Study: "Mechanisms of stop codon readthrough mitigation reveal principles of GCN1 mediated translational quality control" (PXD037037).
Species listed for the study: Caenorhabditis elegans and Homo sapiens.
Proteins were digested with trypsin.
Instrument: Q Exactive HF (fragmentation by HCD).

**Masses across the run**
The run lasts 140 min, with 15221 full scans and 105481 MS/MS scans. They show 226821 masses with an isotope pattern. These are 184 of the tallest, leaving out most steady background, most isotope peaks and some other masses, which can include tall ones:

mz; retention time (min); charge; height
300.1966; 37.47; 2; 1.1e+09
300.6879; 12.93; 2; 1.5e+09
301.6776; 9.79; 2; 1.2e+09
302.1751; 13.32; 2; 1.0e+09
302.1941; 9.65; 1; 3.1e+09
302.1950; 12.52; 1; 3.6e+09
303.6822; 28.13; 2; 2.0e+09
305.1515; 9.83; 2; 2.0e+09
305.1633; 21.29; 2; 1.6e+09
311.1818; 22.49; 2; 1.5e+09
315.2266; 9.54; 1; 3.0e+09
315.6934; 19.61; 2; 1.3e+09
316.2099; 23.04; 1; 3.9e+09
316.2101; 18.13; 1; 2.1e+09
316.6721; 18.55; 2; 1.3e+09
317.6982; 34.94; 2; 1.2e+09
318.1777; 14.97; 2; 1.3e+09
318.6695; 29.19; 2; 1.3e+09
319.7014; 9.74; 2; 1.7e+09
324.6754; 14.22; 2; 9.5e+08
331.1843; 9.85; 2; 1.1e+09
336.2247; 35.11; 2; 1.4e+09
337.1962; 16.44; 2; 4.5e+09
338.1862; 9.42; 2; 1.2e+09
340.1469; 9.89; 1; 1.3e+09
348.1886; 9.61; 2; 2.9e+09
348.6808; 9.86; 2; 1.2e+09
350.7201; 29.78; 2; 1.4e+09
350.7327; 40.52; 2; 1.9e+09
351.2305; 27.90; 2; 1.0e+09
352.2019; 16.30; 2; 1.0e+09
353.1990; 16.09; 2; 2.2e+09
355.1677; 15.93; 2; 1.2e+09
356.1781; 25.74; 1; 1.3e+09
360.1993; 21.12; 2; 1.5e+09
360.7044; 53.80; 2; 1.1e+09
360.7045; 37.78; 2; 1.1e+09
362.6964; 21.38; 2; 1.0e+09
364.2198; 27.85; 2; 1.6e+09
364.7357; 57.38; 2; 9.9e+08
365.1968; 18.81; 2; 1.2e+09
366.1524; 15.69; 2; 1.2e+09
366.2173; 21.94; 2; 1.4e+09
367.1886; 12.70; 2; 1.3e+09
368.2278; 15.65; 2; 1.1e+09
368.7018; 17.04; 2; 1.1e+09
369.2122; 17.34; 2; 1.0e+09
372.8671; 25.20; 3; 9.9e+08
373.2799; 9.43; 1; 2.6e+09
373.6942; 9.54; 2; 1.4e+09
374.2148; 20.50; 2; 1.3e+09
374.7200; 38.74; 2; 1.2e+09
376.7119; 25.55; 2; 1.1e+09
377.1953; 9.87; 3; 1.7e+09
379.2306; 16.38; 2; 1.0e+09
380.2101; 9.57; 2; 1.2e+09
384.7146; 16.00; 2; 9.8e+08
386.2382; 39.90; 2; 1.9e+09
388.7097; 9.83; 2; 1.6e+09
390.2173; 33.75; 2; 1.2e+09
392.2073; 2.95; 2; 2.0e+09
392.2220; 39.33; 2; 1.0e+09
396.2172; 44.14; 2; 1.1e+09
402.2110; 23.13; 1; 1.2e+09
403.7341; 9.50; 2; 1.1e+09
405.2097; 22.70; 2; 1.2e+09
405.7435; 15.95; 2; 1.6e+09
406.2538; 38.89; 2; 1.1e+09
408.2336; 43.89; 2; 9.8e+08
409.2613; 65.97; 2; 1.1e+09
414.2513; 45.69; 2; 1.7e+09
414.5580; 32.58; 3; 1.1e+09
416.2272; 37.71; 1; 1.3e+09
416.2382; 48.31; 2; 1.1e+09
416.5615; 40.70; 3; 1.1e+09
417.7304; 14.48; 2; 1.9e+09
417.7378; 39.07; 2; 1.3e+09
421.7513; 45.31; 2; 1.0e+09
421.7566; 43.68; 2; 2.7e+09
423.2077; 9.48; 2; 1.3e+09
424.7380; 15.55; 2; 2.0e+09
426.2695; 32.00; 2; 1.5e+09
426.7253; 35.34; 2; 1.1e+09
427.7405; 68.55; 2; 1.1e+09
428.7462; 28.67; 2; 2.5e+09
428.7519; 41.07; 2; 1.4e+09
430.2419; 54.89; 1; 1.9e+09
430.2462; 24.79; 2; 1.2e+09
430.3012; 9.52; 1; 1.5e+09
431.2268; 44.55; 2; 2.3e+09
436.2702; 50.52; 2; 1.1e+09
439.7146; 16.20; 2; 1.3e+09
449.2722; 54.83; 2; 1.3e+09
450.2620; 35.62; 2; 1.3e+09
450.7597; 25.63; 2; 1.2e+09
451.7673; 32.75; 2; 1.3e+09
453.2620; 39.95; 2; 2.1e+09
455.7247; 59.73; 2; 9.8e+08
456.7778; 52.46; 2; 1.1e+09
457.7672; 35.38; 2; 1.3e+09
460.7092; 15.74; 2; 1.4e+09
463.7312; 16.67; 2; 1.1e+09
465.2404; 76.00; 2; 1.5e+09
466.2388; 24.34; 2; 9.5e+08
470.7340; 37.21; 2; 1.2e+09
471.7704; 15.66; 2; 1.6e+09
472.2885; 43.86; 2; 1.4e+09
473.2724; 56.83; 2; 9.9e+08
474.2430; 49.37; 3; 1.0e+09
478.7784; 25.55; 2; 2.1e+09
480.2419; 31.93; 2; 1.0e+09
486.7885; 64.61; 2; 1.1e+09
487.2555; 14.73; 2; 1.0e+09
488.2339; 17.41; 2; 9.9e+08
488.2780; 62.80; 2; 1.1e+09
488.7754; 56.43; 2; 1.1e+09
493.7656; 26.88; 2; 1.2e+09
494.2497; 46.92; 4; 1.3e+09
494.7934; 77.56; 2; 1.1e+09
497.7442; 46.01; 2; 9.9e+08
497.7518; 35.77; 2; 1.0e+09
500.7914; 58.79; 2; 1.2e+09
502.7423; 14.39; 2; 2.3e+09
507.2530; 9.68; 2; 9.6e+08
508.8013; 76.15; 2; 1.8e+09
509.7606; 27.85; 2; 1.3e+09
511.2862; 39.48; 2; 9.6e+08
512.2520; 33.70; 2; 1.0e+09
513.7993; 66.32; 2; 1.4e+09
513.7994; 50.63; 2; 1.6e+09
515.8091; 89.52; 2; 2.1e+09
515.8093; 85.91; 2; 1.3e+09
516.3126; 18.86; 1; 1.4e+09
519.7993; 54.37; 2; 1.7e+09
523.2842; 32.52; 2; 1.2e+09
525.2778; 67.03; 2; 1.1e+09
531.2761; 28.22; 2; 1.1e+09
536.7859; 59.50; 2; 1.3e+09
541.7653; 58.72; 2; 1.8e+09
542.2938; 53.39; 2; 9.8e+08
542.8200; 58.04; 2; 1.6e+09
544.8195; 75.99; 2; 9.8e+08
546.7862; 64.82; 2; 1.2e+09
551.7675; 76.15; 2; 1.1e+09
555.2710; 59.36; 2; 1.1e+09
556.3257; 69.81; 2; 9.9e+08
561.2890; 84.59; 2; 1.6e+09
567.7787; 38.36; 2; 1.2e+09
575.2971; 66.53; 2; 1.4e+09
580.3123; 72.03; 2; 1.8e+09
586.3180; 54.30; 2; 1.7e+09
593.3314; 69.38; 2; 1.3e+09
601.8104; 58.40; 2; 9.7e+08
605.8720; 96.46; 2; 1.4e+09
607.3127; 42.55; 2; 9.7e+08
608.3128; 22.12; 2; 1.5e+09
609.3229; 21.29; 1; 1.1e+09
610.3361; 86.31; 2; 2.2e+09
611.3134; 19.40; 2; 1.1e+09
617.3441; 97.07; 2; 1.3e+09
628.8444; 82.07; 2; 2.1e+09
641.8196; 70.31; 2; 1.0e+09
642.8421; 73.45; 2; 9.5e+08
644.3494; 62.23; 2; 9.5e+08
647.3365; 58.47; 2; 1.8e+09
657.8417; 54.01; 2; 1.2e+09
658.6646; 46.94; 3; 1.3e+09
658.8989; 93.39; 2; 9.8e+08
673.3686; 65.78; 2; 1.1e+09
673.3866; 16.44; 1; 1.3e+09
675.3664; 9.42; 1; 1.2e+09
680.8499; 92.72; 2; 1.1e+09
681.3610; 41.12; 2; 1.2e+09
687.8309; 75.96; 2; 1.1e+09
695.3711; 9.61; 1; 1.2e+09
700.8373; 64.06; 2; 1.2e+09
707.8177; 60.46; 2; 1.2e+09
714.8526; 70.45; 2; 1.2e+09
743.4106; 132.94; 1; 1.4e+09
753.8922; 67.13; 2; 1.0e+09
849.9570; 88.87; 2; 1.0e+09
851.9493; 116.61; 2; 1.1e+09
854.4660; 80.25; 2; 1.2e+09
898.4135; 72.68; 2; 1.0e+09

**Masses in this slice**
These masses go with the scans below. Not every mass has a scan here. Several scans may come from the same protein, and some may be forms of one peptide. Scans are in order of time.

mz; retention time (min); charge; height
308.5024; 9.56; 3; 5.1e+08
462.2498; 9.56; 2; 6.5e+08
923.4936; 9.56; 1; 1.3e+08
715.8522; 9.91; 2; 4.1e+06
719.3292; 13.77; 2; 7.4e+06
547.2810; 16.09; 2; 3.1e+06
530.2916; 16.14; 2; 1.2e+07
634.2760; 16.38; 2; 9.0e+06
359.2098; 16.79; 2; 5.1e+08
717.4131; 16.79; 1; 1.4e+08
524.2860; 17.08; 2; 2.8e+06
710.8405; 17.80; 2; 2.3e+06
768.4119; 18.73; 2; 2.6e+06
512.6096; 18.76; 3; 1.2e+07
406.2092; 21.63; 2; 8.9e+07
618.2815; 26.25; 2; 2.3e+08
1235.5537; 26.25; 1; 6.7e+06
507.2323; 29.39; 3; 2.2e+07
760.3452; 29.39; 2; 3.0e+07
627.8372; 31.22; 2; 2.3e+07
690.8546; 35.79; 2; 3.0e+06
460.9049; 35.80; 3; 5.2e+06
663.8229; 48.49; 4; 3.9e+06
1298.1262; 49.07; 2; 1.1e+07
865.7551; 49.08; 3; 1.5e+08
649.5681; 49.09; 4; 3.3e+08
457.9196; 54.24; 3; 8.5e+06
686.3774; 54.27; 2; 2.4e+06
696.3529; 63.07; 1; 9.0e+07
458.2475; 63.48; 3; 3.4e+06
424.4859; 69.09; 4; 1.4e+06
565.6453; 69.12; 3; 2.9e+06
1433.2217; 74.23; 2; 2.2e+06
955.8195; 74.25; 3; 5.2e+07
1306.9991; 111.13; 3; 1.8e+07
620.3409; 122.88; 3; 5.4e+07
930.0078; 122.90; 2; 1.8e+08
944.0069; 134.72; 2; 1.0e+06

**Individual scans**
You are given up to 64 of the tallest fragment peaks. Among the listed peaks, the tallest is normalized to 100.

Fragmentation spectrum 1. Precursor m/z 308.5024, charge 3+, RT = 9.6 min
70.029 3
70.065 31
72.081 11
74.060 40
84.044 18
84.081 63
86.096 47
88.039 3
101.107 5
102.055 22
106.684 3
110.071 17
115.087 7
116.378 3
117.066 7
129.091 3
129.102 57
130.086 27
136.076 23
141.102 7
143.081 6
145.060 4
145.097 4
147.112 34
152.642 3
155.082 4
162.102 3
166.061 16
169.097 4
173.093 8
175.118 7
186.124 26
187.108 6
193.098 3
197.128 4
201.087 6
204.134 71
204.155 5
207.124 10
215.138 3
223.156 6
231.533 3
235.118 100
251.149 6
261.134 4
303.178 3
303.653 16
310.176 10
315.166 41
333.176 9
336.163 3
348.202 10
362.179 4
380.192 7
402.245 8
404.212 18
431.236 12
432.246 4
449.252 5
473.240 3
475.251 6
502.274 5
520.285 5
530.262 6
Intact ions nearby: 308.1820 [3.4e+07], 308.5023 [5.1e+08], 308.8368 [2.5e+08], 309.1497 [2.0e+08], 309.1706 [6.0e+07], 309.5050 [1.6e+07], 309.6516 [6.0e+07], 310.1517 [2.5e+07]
Best hit: PHITAAEGK [99%]
Interpreted peaks: 235.118 -> b2 | 204.134 -> y2 | 84.081 -> immonium K-NH3 | 129.102 -> y1-H2O | 86.096 -> immonium L/I | 315.166 -> y3-H2O | 74.060 -> y1^2 | 147.112 -> y1 | 70.065 -> immonium P | 130.086 -> y1-NH3 | 186.124 -> y2-H2O | 102.055 -> immonium E | 84.044 -> immonium E-H2O | 404.212 -> y4 | 110.071 -> immonium H | 431.236 -> b4-H2O | 207.124 -> a2 | 348.202 -> b3 | 333.176 -> y3 | 173.093 -> int(TA) | 380.192 -> b8-H2O^2 | 115.087 -> int(AA-CO) | 201.087 -> int(AE) | 187.108 -> y2-NH3 | 251.149 -> int(HI) | 143.081 -> int(AA) | 223.156 -> int(HI-CO) | 475.251 -> y5 | 502.274 -> b5-H2O | 101.107 -> immonium K | 449.252 -> b4 | 520.285 -> b5 | 197.128 -> int(IT-H2O) | 155.082 -> int(TA-H2O) | 145.097 -> int(TA-CO) | 215.138 -> int(IT)

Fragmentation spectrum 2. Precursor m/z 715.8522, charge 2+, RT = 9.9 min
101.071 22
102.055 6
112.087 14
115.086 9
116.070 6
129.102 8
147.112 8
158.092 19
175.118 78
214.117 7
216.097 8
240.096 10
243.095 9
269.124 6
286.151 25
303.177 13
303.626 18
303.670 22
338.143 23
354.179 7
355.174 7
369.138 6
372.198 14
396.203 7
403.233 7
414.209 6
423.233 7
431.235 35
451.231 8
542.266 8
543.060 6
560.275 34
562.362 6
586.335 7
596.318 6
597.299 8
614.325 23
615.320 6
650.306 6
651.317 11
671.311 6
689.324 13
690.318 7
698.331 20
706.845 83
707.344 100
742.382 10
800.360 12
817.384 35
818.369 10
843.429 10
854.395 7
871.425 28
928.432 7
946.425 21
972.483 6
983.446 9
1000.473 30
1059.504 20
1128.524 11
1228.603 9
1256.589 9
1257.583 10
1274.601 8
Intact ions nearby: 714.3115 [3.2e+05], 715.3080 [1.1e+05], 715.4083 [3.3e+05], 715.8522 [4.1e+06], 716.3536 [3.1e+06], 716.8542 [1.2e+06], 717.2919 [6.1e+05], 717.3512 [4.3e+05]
Best hit: QSRLEQEEQQR [99%]
Interpreted peaks: 707.344 -> prec-NH3^2 | 706.845 -> prec-H2O^2 | 175.118 -> y1 | 817.384 -> y6 | 431.235 -> y3 | 560.275 -> y4 | 1000.473 -> b8 | 871.425 -> b7 | 286.151 -> y2-NH3 | 614.325 -> b5 | 101.071 -> a1 | 946.425 -> y7 | 1059.504 -> y8 | 158.092 -> y1-NH3 | 112.087 -> immonium R-NH3 | 372.198 -> b3 | 303.177 -> y2 | 689.324 -> y5 | 800.360 -> y6-NH3 | 1128.524 -> b9 | 843.429 -> a7 | 1257.583 -> b10 13C | 742.382 -> b6 | 983.446 -> b8-NH3 | 1256.589 -> b10 | 542.266 -> y4-H2O | 597.299 -> b5-NH3 | 216.097 -> b2 | 854.395 -> b7-NH3 | 355.174 -> b3-NH3 | 414.209 -> y3-NH3 | 102.055 -> immonium E | 671.311 -> y5-H2O | 596.318 -> b5-H2O

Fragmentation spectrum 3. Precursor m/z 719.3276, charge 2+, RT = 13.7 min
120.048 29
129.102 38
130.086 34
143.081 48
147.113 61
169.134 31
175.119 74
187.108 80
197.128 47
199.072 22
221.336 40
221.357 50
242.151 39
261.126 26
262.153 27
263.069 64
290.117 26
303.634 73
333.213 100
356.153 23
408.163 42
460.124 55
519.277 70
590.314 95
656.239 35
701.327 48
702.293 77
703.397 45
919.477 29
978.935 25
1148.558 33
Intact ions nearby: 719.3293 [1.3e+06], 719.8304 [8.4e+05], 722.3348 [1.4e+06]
Best hit: AAM[+15.9949]DNSEIAGEK[+58.0055]K [75%]
Interpreted peaks: 333.213 -> y2 | 590.314 -> y5 | 519.277 -> y4 | 147.113 -> y1 | 143.081 -> b2 | 703.397 -> y6 | 242.151 -> int(IAG) | 129.102 -> y1-H2O | 130.086 -> y1-NH3 | 919.477 -> y8 | 290.117 -> b3

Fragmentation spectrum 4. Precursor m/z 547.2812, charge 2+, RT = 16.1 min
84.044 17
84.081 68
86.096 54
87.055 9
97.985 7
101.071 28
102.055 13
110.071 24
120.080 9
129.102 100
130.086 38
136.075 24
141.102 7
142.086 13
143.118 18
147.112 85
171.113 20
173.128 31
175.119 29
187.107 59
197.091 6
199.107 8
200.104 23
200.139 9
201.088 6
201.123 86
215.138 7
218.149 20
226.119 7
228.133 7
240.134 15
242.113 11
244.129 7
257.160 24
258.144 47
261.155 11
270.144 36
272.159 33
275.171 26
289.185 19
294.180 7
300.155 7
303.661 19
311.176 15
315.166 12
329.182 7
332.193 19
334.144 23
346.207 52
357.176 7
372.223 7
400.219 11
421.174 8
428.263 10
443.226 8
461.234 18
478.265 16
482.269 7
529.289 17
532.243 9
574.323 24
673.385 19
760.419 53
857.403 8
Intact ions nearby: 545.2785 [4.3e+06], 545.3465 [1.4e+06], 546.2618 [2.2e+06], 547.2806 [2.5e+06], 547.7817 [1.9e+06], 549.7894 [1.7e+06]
Best hit: M[+15.9949]K[+58.0055]SVIENAK [75%]
Interpreted peaks: 129.102 -> y1-H2O | 201.123 -> y2-NH3 | 147.112 -> y1 | 84.081 -> immonium K-NH3 | 86.096 -> immonium L/I | 760.419 -> y7 | 130.086 -> y1-NH3 | 270.144 -> b2-CH4SO | 574.323 -> y5 | 334.144 -> b2 | 218.149 -> y2 | 332.193 -> y3 | 673.385 -> y6 | 461.234 -> y4 | 84.044 -> immonium E-H2O | 102.055 -> immonium E | 315.166 -> y3-NH3 | 200.139 -> y2-H2O | 87.055 -> immonium N | 421.174 -> b3 | 443.226 -> y4-H2O | 357.176 -> b3-CH4SO

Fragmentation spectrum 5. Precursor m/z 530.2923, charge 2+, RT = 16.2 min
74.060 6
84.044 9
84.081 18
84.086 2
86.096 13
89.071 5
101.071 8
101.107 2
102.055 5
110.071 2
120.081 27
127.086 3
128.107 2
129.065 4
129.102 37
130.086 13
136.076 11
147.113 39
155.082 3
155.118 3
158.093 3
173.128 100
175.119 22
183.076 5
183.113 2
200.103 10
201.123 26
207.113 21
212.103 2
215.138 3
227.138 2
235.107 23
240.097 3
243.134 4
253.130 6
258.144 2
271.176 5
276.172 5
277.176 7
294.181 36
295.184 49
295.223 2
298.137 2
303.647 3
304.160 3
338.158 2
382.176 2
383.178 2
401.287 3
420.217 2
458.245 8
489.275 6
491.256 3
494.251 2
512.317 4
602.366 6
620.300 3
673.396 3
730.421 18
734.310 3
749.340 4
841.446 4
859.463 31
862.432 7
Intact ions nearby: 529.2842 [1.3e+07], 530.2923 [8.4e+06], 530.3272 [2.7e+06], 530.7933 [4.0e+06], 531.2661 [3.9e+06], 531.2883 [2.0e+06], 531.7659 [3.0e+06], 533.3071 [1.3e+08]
Best hit: TVEGALK[+57.0215]ER [75%]
Interpreted peaks: 173.128 -> a2 | 859.463 -> y7 | 201.123 -> b2 | 175.119 -> y1 | 730.421 -> y6 | 86.096 -> immonium L/I | 84.044 -> immonium E-H2O | 74.060 -> a1 | 602.366 -> y4 | 489.275 -> y3 | 102.055 -> immonium E | 841.446 -> y7-H2O | 673.396 -> y5 | 304.160 -> y2 | 158.093 -> y1-NH3 | 183.113 -> b2-H2O

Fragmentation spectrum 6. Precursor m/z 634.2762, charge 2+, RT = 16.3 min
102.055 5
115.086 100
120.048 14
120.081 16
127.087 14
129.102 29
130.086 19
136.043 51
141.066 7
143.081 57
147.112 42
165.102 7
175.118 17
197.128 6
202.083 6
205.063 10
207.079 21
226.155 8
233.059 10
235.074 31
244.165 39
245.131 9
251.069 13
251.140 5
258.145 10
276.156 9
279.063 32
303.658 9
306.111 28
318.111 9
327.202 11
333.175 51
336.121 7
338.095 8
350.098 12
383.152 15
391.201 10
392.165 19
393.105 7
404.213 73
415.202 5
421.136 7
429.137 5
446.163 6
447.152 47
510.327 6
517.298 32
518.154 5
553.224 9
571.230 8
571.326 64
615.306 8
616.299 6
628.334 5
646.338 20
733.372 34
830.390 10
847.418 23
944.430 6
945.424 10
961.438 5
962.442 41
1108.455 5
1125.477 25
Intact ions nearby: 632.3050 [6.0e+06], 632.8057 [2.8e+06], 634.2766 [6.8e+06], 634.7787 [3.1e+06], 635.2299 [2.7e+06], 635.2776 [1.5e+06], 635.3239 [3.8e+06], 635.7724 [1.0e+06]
Best hit: AAM[+31.9898]DNSEIAGEK [90%]
Interpreted peaks: 115.086 -> a2 | 404.213 -> y4 | 143.081 -> b2 | 333.175 -> y3 | 147.112 -> y1 | 962.442 -> y9 | 733.372 -> y7 | 517.298 -> y5 | 279.063 -> int(M[+31.9898]D) | 235.074 -> int(AM[+31.9898]) | 129.102 -> y1-H2O | 306.111 -> b3 | 1125.477 -> y10 | 847.418 -> y8 | 207.079 -> int(AM[+31.9898]-CO) | 646.338 -> y6 | 130.086 -> y1-NH3 | 251.069 -> int(M[+31.9898]D-CO) | 350.098 -> int(AM[+31.9898]D) | 830.390 -> y8-NH3 | 258.145 -> y2-H2O | 276.156 -> y2 | 393.105 -> int(M[+31.9898]DN) | 421.136 -> b4 | 202.083 -> int(NS) | 944.430 -> y9-H2O | 415.202 -> y8-H2O^2 | 628.334 -> y6-H2O | 518.154 -> b5-NH3 | 102.055 -> immonium E

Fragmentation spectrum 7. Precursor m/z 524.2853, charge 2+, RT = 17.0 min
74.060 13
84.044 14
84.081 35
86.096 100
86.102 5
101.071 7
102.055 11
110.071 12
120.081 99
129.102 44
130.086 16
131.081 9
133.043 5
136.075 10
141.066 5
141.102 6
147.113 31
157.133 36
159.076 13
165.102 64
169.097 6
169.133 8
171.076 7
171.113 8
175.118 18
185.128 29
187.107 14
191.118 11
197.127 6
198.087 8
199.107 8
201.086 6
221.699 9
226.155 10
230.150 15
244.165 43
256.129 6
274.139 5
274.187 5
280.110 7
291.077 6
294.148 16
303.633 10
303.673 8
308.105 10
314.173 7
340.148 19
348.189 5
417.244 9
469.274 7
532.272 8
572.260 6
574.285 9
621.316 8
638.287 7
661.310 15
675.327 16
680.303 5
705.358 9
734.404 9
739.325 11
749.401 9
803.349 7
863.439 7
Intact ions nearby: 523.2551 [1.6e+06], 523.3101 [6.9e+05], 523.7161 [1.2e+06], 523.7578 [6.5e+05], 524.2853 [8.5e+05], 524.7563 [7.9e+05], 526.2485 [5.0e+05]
Best hit: LAELSK[+58.0055]SNK [65%]
Interpreted peaks: 86.096 -> immonium L/I | 129.102 -> y1-H2O | 157.133 -> a2 | 84.081 -> immonium K-NH3 | 147.113 -> y1 | 185.128 -> b2 | 130.086 -> y1-NH3 | 84.044 -> immonium E-H2O | 102.055 -> immonium E | 734.404 -> y6 | 621.316 -> y5 | 314.173 -> b3 | 863.439 -> y7 | 348.189 -> y3

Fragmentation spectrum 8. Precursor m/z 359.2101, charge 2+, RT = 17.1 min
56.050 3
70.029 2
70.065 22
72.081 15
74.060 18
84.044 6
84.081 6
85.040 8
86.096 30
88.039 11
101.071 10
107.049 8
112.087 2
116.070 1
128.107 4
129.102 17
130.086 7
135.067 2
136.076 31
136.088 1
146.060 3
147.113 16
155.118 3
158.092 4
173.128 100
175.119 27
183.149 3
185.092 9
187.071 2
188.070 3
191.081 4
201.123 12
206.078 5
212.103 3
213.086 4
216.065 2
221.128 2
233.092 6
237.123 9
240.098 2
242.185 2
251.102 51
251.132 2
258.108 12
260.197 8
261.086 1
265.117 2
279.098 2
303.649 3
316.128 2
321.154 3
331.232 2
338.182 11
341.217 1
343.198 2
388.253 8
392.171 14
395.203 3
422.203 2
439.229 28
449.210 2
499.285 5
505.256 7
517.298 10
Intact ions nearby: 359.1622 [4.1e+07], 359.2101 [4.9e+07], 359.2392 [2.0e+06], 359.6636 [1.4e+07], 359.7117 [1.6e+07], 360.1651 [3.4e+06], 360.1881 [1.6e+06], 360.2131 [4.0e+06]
Best hit: TVEGALK [99%]
Interpreted peaks: 173.128 -> a2 | 86.096 -> immonium L/I | 74.060 -> a1 | 129.102 -> y1-H2O | 147.113 -> y1 | 72.081 -> immonium V | 258.108 -> int(EGA) | 201.123 -> b2 | 517.298 -> y5 | 260.197 -> y2 | 388.253 -> y4 | 130.086 -> y1-NH3 | 84.044 -> immonium E-H2O | 84.081 -> immonium K-NH3 | 499.285 -> y5-H2O | 331.232 -> y3 | 240.098 -> int(EGA-H2O) | 242.185 -> y2-H2O

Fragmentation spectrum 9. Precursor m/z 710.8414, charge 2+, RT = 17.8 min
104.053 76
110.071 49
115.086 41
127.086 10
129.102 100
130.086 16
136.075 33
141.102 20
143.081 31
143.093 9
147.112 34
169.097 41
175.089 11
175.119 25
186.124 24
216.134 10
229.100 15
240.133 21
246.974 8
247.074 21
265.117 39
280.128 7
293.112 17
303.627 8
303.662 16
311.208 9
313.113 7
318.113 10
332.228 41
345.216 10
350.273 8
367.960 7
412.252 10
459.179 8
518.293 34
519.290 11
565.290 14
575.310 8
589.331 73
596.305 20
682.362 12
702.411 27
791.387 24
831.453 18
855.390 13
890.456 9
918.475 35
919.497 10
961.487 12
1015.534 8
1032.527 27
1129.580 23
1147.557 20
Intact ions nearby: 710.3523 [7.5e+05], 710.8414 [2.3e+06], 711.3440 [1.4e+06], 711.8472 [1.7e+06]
Best hit: AAMDNSEIAGEK[+57.0215]K [75%]
Interpreted peaks: 129.102 -> y1-H2O | 104.053 -> immonium M | 589.331 -> y5 | 115.086 -> a2 | 332.228 -> y2 | 518.293 -> y4 | 147.112 -> y1 | 143.081 -> b2 | 1032.527 -> y9 | 702.411 -> y6 | 1147.557 -> y10 | 831.453 -> y7 | 130.086 -> y1-NH3 | 318.113 -> int(AMD)

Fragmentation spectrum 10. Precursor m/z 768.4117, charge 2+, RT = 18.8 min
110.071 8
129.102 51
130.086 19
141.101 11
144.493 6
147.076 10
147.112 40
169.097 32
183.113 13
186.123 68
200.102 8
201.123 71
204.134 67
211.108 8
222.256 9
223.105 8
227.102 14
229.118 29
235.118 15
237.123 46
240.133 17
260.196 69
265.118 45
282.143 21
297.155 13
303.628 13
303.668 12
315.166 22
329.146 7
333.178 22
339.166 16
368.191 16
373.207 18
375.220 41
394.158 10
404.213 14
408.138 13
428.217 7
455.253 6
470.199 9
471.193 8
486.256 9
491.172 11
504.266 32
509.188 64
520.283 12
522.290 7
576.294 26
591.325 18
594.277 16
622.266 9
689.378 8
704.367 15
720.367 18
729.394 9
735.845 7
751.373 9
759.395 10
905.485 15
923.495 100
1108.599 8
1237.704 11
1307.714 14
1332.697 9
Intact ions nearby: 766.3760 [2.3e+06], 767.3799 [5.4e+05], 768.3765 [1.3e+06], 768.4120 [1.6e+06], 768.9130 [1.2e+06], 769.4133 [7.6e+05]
Against scan 1, this peptide measures about 612.32 Da heavier. The peaks in common include that scan's y1, y2, y3 and y4.
Best hit: EVAGAK[+57.0215]PHITAAEGK [90%]
Interpreted peaks: 923.495 -> y9 | 201.123 -> a2 | 186.123 -> y2-H2O | 204.134 -> y2 | 129.102 -> y1-H2O | 147.112 -> y1 | 229.118 -> b2 | 576.294 -> y6 | 333.178 -> y3 | 315.166 -> y3-H2O | 282.143 -> b3-H2O | 130.086 -> y1-NH3 | 591.325 -> int(PHITAA) | 339.166 -> b4-H2O | 905.485 -> y9-H2O | 1307.714 -> y13 | 404.213 -> y4 | 759.395 -> prec-H2O^2 | 1332.697 -> b13 | 1108.599 -> y10 | 200.102 -> int(AGA) | 689.378 -> y7 | 110.071 -> immonium H | 211.108 -> b2-H2O | 522.290 -> b10-H2O^2 | 428.217 -> b5 | 329.146 -> int(AAEG)

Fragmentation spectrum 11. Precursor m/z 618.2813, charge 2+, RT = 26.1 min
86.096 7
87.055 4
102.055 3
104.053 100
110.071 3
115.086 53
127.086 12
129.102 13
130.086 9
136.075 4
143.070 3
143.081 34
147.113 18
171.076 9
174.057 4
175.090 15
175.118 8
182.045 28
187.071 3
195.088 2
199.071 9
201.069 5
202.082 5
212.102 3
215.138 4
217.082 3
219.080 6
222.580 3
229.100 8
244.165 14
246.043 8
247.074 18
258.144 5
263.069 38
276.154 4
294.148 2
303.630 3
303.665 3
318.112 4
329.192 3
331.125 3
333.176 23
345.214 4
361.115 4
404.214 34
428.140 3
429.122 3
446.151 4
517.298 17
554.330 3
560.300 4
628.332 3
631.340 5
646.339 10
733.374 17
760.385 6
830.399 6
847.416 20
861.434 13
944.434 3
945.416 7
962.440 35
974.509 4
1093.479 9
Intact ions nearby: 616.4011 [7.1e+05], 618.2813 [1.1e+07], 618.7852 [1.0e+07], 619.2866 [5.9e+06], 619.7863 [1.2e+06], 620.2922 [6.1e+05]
Compared with scan 6, the neutral mass is about 31.99 Da lighter. The peaks in common include that scan's y2, y3, y4, y5, y6, y7, y8 and y9. Shifted by that mass: that scan's y10 to 1093.479.
Best hit: AAMDNSEIAGEK [99%]
Interpreted peaks: 104.053 -> immonium M | 115.086 -> a2 | 962.440 -> y9 | 143.081 -> b2 | 404.214 -> y4 | 333.176 -> y3 | 847.416 -> y8 | 147.113 -> y1 | 247.074 -> int(MD) | 733.374 -> y7 | 517.298 -> y5 | 129.102 -> y1-H2O | 646.339 -> y6 | 130.086 -> y1-NH3 | 199.071 -> int(SE-H2O) | 1093.479 -> y10 | 86.096 -> immonium L/I | 945.416 -> y9-NH3 | 219.080 -> int(MD-CO) | 202.082 -> int(NS) | 258.144 -> y2-H2O | 446.151 -> int(DNSE) | 318.112 -> int(AMD) | 276.154 -> y2 | 87.055 -> immonium N | 361.115 -> int(MDN) | 944.434 -> y9-H2O | 217.082 -> int(SE) | 331.125 -> int(NSE) | 187.071 -> int(GE) | 102.055 -> immonium E | 628.332 -> y6-H2O
Likely interfering peptide: DM[+15.9949]ITEASQTPK (2+, m/z 618.79): 244.165 -> y2 | 263.069 -> b2 | 345.214 -> y3 | 560.300 -> y5 | 631.340 -> y6 | 760.385 -> y7 | 861.434 -> y8 | 974.509 -> y9

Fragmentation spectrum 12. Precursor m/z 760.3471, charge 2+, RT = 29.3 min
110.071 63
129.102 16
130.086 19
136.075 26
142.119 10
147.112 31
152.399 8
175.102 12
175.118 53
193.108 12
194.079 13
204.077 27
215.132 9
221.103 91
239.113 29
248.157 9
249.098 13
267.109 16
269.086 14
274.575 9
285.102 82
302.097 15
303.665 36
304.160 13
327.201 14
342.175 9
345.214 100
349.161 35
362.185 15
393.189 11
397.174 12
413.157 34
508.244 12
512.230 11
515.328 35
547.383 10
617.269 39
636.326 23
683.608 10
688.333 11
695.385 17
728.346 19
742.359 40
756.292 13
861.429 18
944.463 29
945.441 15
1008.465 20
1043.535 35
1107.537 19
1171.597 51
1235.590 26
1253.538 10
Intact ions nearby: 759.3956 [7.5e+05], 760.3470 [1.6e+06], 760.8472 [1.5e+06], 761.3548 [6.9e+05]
Best hit: M[+15.9949]HQVM[+15.9949]SIEEVER [99%]
Interpreted peaks: 221.103 -> b2-CH4SO | 285.102 -> b2 | 110.071 -> immonium H | 175.118 -> y1 | 1171.597 -> y10-CH4SO | 349.161 -> b3-CH4SO | 1043.535 -> y9-CH4SO | 413.157 -> b3 | 944.463 -> y8-CH4SO | 1235.590 -> y10 | 1008.465 -> y8 | 1107.537 -> y9 | 728.346 -> prec-CH4SO^2 | 861.429 -> y7 | 304.160 -> y2 | 512.230 -> b4

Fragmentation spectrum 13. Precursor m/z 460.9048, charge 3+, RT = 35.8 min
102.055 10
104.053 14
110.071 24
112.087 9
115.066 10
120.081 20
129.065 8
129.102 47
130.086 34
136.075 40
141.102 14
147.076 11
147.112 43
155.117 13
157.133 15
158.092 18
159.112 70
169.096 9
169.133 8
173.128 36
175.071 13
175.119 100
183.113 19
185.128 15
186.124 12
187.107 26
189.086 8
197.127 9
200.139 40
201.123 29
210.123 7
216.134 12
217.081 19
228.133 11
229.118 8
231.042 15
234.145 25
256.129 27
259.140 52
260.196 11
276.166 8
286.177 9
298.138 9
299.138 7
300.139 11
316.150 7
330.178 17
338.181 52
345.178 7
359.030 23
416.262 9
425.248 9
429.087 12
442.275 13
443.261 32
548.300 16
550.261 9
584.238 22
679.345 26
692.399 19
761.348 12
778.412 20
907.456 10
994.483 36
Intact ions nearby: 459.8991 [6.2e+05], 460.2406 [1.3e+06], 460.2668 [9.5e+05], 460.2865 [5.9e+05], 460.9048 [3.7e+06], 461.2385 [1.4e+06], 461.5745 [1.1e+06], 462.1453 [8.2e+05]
Best hit: ISSVSEVMK[+57.0215]ESK [75%]
Interpreted peaks: 129.102 -> y1-H2O | 147.112 -> y1 | 173.128 -> a2 | 994.483 -> y8 | 130.086 -> y1-NH3 | 201.123 -> b2 | 679.345 -> y5 | 234.145 -> y2 | 778.412 -> y6 | 183.113 -> b2-H2O | 548.300 -> y4 | 104.053 -> immonium M | 216.134 -> y2-H2O | 102.055 -> immonium E | 907.456 -> y7 | 298.138 -> int(VSE-H2O) | 345.178 -> y3-H2O | 316.150 -> int(VSE)

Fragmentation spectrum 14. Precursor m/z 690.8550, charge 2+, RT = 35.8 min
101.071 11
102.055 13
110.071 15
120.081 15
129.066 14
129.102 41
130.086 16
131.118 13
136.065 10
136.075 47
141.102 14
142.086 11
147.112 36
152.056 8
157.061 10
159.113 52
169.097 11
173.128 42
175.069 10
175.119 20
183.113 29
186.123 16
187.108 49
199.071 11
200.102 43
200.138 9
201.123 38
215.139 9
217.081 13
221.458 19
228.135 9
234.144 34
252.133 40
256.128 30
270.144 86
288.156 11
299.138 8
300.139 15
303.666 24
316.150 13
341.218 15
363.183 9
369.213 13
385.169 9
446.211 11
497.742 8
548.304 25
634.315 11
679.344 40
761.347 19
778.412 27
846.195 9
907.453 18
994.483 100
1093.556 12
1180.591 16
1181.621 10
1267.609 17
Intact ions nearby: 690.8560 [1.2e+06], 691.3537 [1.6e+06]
Best hit: ISSVSEVMK[+57.0215]ESK [75%]
Interpreted peaks: 994.483 -> y8 | 270.144 -> b3-H2O | 159.113 -> int(SV-CO) | 187.108 -> int(SV) | 173.128 -> a2 | 129.102 -> y1-H2O | 679.344 -> y5 | 201.123 -> b2 | 147.112 -> y1 | 234.144 -> y2 | 183.113 -> b2-H2O | 778.412 -> y6 | 548.304 -> y4 | 907.453 -> y7 | 1267.609 -> y11 | 130.086 -> y1-NH3 | 1180.591 -> y10 | 316.150 -> int(VSE) | 369.213 -> b4-H2O | 217.081 -> int(SE) | 102.055 -> immonium E | 1093.556 -> y9 | 199.071 -> int(SE-H2O) | 634.315 -> y11^2 | 288.156 -> b3 | 169.097 -> int(SV-H2O) | 157.061 -> int(SS-H2O) | 175.069 -> int(SS) | 363.183 -> y3 | 497.742 -> y8^2

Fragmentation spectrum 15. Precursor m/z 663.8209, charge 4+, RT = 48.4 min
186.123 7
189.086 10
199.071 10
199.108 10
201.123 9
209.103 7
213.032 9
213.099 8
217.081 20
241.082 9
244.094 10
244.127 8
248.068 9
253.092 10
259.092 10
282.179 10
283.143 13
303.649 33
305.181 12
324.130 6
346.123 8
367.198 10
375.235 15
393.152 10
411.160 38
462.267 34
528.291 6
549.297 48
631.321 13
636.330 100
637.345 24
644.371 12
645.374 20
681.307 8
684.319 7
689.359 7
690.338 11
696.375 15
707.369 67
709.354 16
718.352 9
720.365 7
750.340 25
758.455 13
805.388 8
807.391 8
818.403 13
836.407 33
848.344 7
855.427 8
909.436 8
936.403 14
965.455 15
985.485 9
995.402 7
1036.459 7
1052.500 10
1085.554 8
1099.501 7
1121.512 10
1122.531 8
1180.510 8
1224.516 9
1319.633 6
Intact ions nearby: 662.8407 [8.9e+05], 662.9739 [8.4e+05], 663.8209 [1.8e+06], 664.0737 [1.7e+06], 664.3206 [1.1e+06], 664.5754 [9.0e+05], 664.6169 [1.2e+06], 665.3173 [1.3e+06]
Best hit: TDH[+57.0215]PEIGEGKPTPALSEEASSSSIR [55%]; else [+57.0215]-TDHPEIGEGKPTPALSEEASSSSIR [15%]
Interpreted peaks, assuming the first: 636.330 -> y6 | 707.369 -> y7 | 549.297 -> y5 | 411.160 -> b3 | 462.267 -> y4 | 836.407 -> y8 | 750.340 -> b6 | 217.081 -> b2 | 709.354 -> y14-NH3^2 | 375.235 -> y3 | 965.455 -> y9 | 936.403 -> b8 | 818.403 -> y8-H2O | 690.338 -> y7-NH3 | 199.108 -> int(PT) | 393.152 -> b3-H2O | 199.071 -> b2-H2O | 259.092 -> int(EE) | 367.198 -> int(PTPA) | 1121.512 -> b10 | 282.179 -> int(PAL) | 244.094 -> int(GEG) | 1052.500 -> y10 | 189.086 -> a2 | 241.082 -> int(EE-H2O) | 201.123 -> int(LS) | 346.123 -> int(SEE) | 689.359 -> y7-H2O | 186.123 -> int(GK) | 1319.633 -> b12

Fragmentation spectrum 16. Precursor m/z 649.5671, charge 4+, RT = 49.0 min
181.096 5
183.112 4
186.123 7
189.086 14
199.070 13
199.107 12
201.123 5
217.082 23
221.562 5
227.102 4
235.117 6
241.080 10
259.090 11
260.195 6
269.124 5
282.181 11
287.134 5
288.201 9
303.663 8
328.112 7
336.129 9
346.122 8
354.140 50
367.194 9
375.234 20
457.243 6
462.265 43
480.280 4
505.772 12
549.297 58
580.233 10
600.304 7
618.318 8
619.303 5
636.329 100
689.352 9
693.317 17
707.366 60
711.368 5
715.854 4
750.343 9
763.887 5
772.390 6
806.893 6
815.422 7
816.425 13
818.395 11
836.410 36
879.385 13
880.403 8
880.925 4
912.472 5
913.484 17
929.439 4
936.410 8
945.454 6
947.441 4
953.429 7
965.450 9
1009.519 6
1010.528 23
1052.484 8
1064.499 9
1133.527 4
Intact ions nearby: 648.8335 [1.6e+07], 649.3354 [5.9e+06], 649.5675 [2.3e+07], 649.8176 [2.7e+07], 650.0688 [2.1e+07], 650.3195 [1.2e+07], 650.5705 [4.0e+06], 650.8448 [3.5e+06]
Best hit: TDHPEIGEGKPTPALSEEASSSSIR [99%]
Interpreted peaks: 636.329 -> y6 | 707.366 -> y7 | 549.297 -> y5 | 354.140 -> b3 | 462.265 -> y4 | 836.410 -> y8 | 217.082 -> b2 | 375.234 -> y3 | 693.317 -> b6 | 189.086 -> a2 | 879.385 -> b8 | 199.070 -> b2-H2O | 199.107 -> int(PT) | 259.090 -> int(EE) | 282.181 -> int(PAL) | 818.395 -> y8-H2O | 580.233 -> b5 | 241.080 -> int(EE-H2O) | 689.352 -> y7-H2O | 336.129 -> b3-H2O | 288.201 -> y2 | 367.194 -> int(PTPA) | 750.343 -> b7 | 965.450 -> y9 | 1064.499 -> b10 | 346.122 -> int(SEE) | 618.318 -> y6-H2O | 1052.484 -> y10 | 936.410 -> b9 | 186.123 -> int(GK) | 328.112 -> int(SEE-H2O) | 806.893 -> b16-H2O^2 | 235.117 -> int(HP) | 772.390 -> b15^2 | 619.303 -> y6-NH3 | 201.123 -> int(LS) | 181.096 -> int(PT-H2O) | 227.102 -> int(PE) | 947.441 -> y9-H2O | 480.280 -> int(PTPAL) | 183.112 -> int(LS-H2O)

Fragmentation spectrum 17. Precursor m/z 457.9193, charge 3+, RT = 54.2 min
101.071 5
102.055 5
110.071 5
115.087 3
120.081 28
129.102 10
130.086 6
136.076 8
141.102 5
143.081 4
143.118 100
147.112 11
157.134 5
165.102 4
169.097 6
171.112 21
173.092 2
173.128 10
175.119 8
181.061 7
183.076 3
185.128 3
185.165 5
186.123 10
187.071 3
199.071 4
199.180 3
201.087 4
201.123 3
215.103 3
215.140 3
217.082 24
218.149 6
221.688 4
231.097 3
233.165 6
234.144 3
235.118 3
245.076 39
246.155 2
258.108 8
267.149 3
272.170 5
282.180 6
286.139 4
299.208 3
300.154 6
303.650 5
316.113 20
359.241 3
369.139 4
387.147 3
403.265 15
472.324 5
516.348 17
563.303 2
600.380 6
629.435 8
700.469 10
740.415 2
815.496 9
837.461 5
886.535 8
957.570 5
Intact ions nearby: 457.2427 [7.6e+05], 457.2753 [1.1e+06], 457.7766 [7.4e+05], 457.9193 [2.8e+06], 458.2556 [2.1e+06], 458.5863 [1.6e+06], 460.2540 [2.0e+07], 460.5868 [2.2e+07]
Best hit: AVDEAADALLK[+57.0215]AK [90%]
Interpreted peaks: 143.118 -> a2 | 245.076 -> int(DE) | 217.082 -> int(DE-CO) | 171.112 -> b2 | 316.113 -> int(DEA) | 516.348 -> y4 | 403.265 -> y3 | 147.112 -> y1 | 129.102 -> y1-H2O | 700.469 -> y6 | 815.496 -> y7 | 886.535 -> y8 | 258.108 -> int(AAD) | 629.435 -> y5 | 130.086 -> y1-NH3 | 218.149 -> y2 | 300.154 -> int(DAL) | 957.570 -> y9 | 102.055 -> immonium E | 157.134 -> int(AL-CO) | 143.081 -> int(AA) | 201.087 -> int(EA) | 286.139 -> b3 | 115.087 -> int(AA-CO) | 185.128 -> int(AL) | 187.071 -> int(AD) | 183.076 -> int(EA-H2O) | 201.123 -> y2-NH3 | 387.147 -> int(DEAA) | 299.208 -> int(LK[+57.0215]) | 215.103 -> int(VD) | 173.092 -> int(EA-CO)

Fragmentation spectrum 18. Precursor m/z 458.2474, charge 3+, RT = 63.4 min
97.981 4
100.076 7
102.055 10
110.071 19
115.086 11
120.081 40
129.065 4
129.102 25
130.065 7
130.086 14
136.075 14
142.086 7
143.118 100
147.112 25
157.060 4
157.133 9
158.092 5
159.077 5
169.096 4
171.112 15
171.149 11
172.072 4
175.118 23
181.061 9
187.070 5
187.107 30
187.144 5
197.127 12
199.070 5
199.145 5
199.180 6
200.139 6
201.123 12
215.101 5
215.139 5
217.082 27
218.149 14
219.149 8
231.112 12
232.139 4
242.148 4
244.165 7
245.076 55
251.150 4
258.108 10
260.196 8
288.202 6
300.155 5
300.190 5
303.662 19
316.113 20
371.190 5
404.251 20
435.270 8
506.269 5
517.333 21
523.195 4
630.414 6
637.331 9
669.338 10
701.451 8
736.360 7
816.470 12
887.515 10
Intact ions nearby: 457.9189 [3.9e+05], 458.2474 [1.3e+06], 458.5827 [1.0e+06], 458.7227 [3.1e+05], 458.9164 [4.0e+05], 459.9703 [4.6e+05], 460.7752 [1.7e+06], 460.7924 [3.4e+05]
Against scan 17, the neutral mass is about 0.98 Da heavier. The peaks in common include scan 17's b2, y1 and y2. Shifted by that mass: that scan's y3 to 404.251, y4 to 517.333, y5 to 630.414, y6 to 701.451, y7 to 816.470.
Best hit: AVDEAADALLK[+58.0055]AK [75%]
Interpreted peaks: 143.118 -> a2 | 129.102 -> y1-H2O | 147.112 -> y1 | 517.333 -> y4 | 316.113 -> int(DEA) | 404.251 -> y3 | 171.112 -> b2 | 130.086 -> y1-NH3 | 218.149 -> y2 | 201.123 -> y2-NH3 | 816.470 -> y7 | 887.515 -> y8 | 102.055 -> immonium E | 258.108 -> int(AAD) | 701.451 -> y6 | 630.414 -> y5 | 200.139 -> y2-H2O | 371.190 -> int(ADAL) | 300.155 -> int(DAL)

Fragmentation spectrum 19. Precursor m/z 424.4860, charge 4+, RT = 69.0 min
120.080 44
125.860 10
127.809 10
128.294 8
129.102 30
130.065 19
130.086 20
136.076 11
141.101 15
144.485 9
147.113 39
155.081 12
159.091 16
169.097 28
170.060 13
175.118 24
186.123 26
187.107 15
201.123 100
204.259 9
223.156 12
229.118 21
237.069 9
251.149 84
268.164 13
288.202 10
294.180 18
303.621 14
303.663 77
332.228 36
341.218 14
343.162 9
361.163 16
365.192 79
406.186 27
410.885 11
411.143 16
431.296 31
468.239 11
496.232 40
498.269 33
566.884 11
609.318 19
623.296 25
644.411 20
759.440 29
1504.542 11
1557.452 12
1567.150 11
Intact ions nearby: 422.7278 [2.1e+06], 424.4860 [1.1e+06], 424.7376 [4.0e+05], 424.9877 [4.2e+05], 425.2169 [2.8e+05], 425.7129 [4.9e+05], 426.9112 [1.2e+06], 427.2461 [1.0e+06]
Best hit: LHNMIVDLDNVVK[+57.0215]K [90%]
Interpreted peaks: 251.149 -> b2 | 365.192 -> b3 | 496.232 -> b4 | 147.113 -> y1 | 332.228 -> y2 | 431.296 -> y3 | 129.102 -> y1-H2O | 759.440 -> y6 | 130.086 -> y1-NH3 | 644.411 -> y5 | 609.318 -> b5 | 223.156 -> a2 | 468.239 -> a4 | 343.162 -> int(LDN)

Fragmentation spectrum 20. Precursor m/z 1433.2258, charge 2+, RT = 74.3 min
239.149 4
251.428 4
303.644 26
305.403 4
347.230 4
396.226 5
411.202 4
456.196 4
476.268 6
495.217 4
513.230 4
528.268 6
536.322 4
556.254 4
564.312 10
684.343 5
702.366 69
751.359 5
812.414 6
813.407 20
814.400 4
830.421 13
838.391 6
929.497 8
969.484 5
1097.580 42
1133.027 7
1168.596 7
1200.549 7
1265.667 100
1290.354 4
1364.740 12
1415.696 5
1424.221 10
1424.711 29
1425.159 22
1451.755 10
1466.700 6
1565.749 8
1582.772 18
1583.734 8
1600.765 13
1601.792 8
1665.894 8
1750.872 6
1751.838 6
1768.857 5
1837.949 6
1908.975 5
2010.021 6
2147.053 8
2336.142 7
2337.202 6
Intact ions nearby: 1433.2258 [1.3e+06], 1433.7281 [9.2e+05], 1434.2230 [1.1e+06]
Best hit: QKGDTPASATAGDTLSVPAPAVQPEESLK [99%]
Interpreted peaks: 1265.667 -> y12 | 702.366 -> y6 | 1097.580 -> y10 | 1424.711 -> prec-NH3^2 | 813.407 -> y7-NH3 | 1582.772 -> b17-H2O | 1600.765 -> b17 | 830.421 -> y7 | 1364.740 -> y13 | 564.312 -> int(PAPAVQ) | 1451.755 -> y14 | 1424.221 -> prec-H2O^2 | 1665.894 -> y16 | 1583.734 -> b17-NH3 | 2147.053 -> b23-NH3 | 929.497 -> y8 | 1200.549 -> b13 | 1168.596 -> y24^2 | 2336.142 -> y24 | 1751.838 -> b19-NH3 | 476.268 -> y4 | 1837.949 -> y18 | 2010.021 -> y20 | 1750.872 -> b19-H2O | 812.414 -> y7-H2O | 838.391 -> b9-H2O | 684.343 -> y6-H2O | 1768.857 -> b19 | 1908.975 -> y19 | 751.359 -> b16^2 | 556.254 -> int(PEESL) | 513.230 -> b5-NH3 | 347.230 -> y3 | 239.149 -> b2-H2O | 411.202 -> b4-H2O

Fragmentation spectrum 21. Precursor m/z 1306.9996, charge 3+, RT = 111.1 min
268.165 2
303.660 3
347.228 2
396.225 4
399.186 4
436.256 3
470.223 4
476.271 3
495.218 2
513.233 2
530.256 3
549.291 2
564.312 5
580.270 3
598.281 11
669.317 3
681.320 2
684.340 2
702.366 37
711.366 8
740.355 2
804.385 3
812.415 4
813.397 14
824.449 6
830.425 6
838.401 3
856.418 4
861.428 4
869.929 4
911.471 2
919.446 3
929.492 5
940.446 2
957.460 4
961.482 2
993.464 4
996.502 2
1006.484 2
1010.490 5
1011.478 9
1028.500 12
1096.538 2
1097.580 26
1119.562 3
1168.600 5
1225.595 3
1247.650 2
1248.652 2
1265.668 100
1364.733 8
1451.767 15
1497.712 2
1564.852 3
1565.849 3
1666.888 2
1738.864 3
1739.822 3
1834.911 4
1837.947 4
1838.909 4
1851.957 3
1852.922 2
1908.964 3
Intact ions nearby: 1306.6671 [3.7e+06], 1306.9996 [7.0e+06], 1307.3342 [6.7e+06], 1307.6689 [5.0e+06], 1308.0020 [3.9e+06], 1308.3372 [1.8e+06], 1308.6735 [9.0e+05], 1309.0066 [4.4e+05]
Best hit: QKGDTPASATAPTEAAQIISAAGDTLSVPAPAVQPEESLK at M+1 [85%]
Interpreted peaks: 1265.668 -> y12 | 702.366 -> y6 | 1097.580 -> y10 | 1451.767 -> y14 | 813.397 -> b17^2 | 1028.500 -> b11 | 598.281 -> int(PTEAAQ) | 1011.478 -> b11-NH3 | 1364.733 -> y13 | 830.425 -> y7 | 824.449 -> y16-H2O^2 | 564.312 -> int(PAPAVQ) | 929.492 -> y8 | 1010.490 -> b11-H2O | 1837.947 -> y18 | 812.415 -> y7-H2O | 396.225 -> int(PAVQ) | 470.223 -> b10-H2O^2 | 399.186 -> int(APTE) | 869.929 -> b18^2 | 861.428 -> b18-NH3^2 | 1834.911 -> b19-NH3 | 957.460 -> b10 | 856.418 -> b9 | 1565.849 -> y15 13C | 838.401 -> b9-H2O | 1564.852 -> y15 | 669.317 -> b14-H2O^2 | 1851.957 -> b19 | 1908.964 -> y19 | 436.256 -> int(PAPAV) | 530.256 -> b5 | 1738.864 -> b18 | 1225.595 -> b26-NH3^2 | 804.385 -> b17-H2O^2 | 476.271 -> y4 | 1497.712 -> b16 | 1248.652 -> y12-NH3 | 549.291 -> y10^2 | 1247.650 -> y12-H2O | 940.446 -> b10-NH3 | 347.228 -> y3 | 996.502 -> b21-H2O^2 | 961.482 -> b20-NH3^2 | 911.471 -> y8-H2O | 740.355 -> b16-H2O^2 | 513.233 -> b5-NH3 | 268.165 -> int(VPA) | 681.320 -> b7-NH3

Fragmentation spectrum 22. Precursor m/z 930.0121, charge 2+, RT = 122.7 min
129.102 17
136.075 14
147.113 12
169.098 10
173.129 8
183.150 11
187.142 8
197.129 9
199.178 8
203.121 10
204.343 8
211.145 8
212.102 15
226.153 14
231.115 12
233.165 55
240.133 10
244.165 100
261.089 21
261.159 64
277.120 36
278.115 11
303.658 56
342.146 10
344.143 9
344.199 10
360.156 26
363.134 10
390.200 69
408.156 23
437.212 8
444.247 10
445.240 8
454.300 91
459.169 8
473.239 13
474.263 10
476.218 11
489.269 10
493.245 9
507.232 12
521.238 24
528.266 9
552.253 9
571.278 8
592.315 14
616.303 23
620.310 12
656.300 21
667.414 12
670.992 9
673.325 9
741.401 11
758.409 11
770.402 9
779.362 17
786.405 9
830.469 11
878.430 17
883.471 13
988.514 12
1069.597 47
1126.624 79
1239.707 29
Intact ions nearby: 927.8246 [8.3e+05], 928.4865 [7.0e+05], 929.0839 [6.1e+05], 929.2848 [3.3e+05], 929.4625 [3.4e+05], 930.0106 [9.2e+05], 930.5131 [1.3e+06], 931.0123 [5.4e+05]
Best hit: LFEMVLGPAAYNVPLPK [99%]
Interpreted peaks: 244.165 -> y2 | 454.300 -> y4 | 1126.624 -> y11 | 390.200 -> b3 | 261.159 -> b2 | 233.165 -> a2 | 1069.597 -> y10 | 277.120 -> int(FE) | 1239.707 -> y12 | 360.156 -> int(EMV) | 521.238 -> b4 | 408.156 -> int(FEM) | 616.303 -> int(PAAYNV) | 261.089 -> int(EM) | 129.102 -> y1-H2O | 226.153 -> y2-H2O | 136.075 -> immonium Y | 592.315 -> a5 | 473.239 -> int(EMVL) | 147.113 -> y1 | 667.414 -> y6 | 620.310 -> b5 | 231.115 -> int(MV) | 278.115 -> int(YN) | 183.150 -> int(PL-CO) | 830.469 -> y7 | 344.199 -> int(MVL) | 203.121 -> int(MV-CO) | 169.098 -> int(PA) | 342.146 -> int(EMV-H2O) | 240.133 -> int(PAA) | 197.129 -> int(VP) | 493.245 -> a4 | 211.145 -> int(PL)

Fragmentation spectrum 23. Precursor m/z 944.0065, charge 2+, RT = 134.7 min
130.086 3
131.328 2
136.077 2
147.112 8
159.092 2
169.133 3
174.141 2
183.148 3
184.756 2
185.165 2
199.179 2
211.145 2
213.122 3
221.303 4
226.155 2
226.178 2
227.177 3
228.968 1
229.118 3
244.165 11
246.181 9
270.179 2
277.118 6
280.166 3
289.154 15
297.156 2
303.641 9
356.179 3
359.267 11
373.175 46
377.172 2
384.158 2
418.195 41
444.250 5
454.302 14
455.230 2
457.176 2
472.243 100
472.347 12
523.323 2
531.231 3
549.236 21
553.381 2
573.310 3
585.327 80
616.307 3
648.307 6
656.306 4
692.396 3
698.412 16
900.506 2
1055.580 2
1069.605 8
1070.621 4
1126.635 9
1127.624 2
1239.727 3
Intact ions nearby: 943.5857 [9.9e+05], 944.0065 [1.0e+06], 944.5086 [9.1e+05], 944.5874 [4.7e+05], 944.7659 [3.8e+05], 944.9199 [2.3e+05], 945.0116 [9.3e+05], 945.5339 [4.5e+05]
Relative to scan 22, the neutral mass is about 27.99 Da heavier. The peaks in common include that scan's y1, y2, y4, y10 and y11. Moved by the same mass: that scan's b2 to 289.154, b3 to 418.195, b4 to 549.236, b5 to 648.307.
Best hit: [+27.9949]-LFEMVLGPAAYNVPLPK [90%]
Interpreted peaks: 418.195 -> b3 | 549.236 -> b4 | 289.154 -> b2 | 454.302 -> y4 | 244.165 -> y2 | 1126.635 -> y11 | 1069.605 -> y10 | 147.112 -> y1 | 648.307 -> b5 | 616.307 -> int(PAAYNV) | 130.086 -> y1-NH3 | 531.231 -> b4-H2O | 270.179 -> int(VLG) | 136.077 -> immonium Y | 297.156 -> int(GPAA) | 226.155 -> y2-H2O

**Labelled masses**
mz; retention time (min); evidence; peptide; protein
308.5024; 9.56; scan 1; PHITAAEGK; IMMT
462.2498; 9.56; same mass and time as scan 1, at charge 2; PHITAAEGK; IMMT
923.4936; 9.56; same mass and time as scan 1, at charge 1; PHITAAEGK; IMMT
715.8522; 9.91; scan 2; QSRLEQEEQQR; TIMM50
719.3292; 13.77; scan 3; AAM[+15.9949]DNSEIAGEK[+58.0055]K (uncertain); IMMT, if the peptide is right
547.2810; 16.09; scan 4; M[+15.9949]K[+58.0055]SVIENAK (uncertain); IMMT, if the peptide is right
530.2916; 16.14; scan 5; TVEGALK[+57.0215]ER (uncertain); IMMT, if the peptide is right
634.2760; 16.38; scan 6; AAM[+31.9898]DNSEIAGEK; IMMT
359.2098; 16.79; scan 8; TVEGALK; IMMT
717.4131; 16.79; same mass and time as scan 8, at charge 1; TVEGALK; IMMT
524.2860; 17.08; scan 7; LAELSK[+58.0055]SNK (uncertain); TIMM50, if the peptide is right
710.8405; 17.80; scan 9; AAMDNSEIAGEK[+57.0215]K (uncertain); IMMT, if the peptide is right
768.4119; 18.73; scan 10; EVAGAK[+57.0215]PHITAAEGK; IMMT
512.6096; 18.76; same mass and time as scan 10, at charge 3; EVAGAK[+57.0215]PHITAAEGK; IMMT
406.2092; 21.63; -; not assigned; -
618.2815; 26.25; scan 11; AAMDNSEIAGEK; IMMT
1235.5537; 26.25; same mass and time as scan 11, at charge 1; AAMDNSEIAGEK; IMMT
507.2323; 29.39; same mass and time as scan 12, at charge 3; M[+15.9949]HQVM[+15.9949]SIEEVER; CHMP6
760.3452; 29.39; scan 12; M[+15.9949]HQVM[+15.9949]SIEEVER; CHMP6
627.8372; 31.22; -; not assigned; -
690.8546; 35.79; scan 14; ISSVSEVMK[+57.0215]ESK (uncertain); IMMT, if the peptide is right
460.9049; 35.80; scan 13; ISSVSEVMK[+57.0215]ESK (uncertain); IMMT, if the peptide is right
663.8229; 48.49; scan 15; TDH[+57.0215]PEIGEGKPTPALSEEASSSSIR (uncertain); IMMT, if the peptide is right
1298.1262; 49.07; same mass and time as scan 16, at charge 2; TDHPEIGEGKPTPALSEEASSSSIR; IMMT
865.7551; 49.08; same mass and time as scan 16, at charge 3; TDHPEIGEGKPTPALSEEASSSSIR; IMMT
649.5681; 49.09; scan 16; TDHPEIGEGKPTPALSEEASSSSIR; IMMT
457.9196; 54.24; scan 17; AVDEAADALLK[+57.0215]AK; IMMT
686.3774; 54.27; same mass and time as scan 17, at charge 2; AVDEAADALLK[+57.0215]AK; IMMT
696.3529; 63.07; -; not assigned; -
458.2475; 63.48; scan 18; AVDEAADALLK[+58.0055]AK (uncertain); IMMT, if the peptide is right
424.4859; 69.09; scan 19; LHNMIVDLDNVVK[+57.0215]K; IMMT
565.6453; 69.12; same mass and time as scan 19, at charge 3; LHNMIVDLDNVVK[+57.0215]K; IMMT
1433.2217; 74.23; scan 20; QKGDTPASATAGDTLSVPAPAVQPEESLK; a variant or close relative of IMMT
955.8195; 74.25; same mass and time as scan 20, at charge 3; QKGDTPASATAGDTLSVPAPAVQPEESLK; a variant or close relative of IMMT
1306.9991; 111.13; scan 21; QKGDTPASATAPTEAAQIISAAGDTLSVPAPAVQPEESLK at M+1; IMMT
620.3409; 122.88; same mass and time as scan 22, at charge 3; LFEMVLGPAAYNVPLPK; IMMT
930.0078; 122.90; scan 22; LFEMVLGPAAYNVPLPK; IMMT
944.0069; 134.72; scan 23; [+27.9949]-LFEMVLGPAAYNVPLPK; IMMT

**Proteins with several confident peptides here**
- Scans 1, 6, 8, 10, 11, 16, 17, 19, 20, 21, 22 and 23: 10 peptides of MICOS complex subunit MIC60 (IMMT, Q16891, Homo sapiens) or of its close relatives. Scans 3, 4, 5, 9, 13, 14, 15 and 18 may belong here too.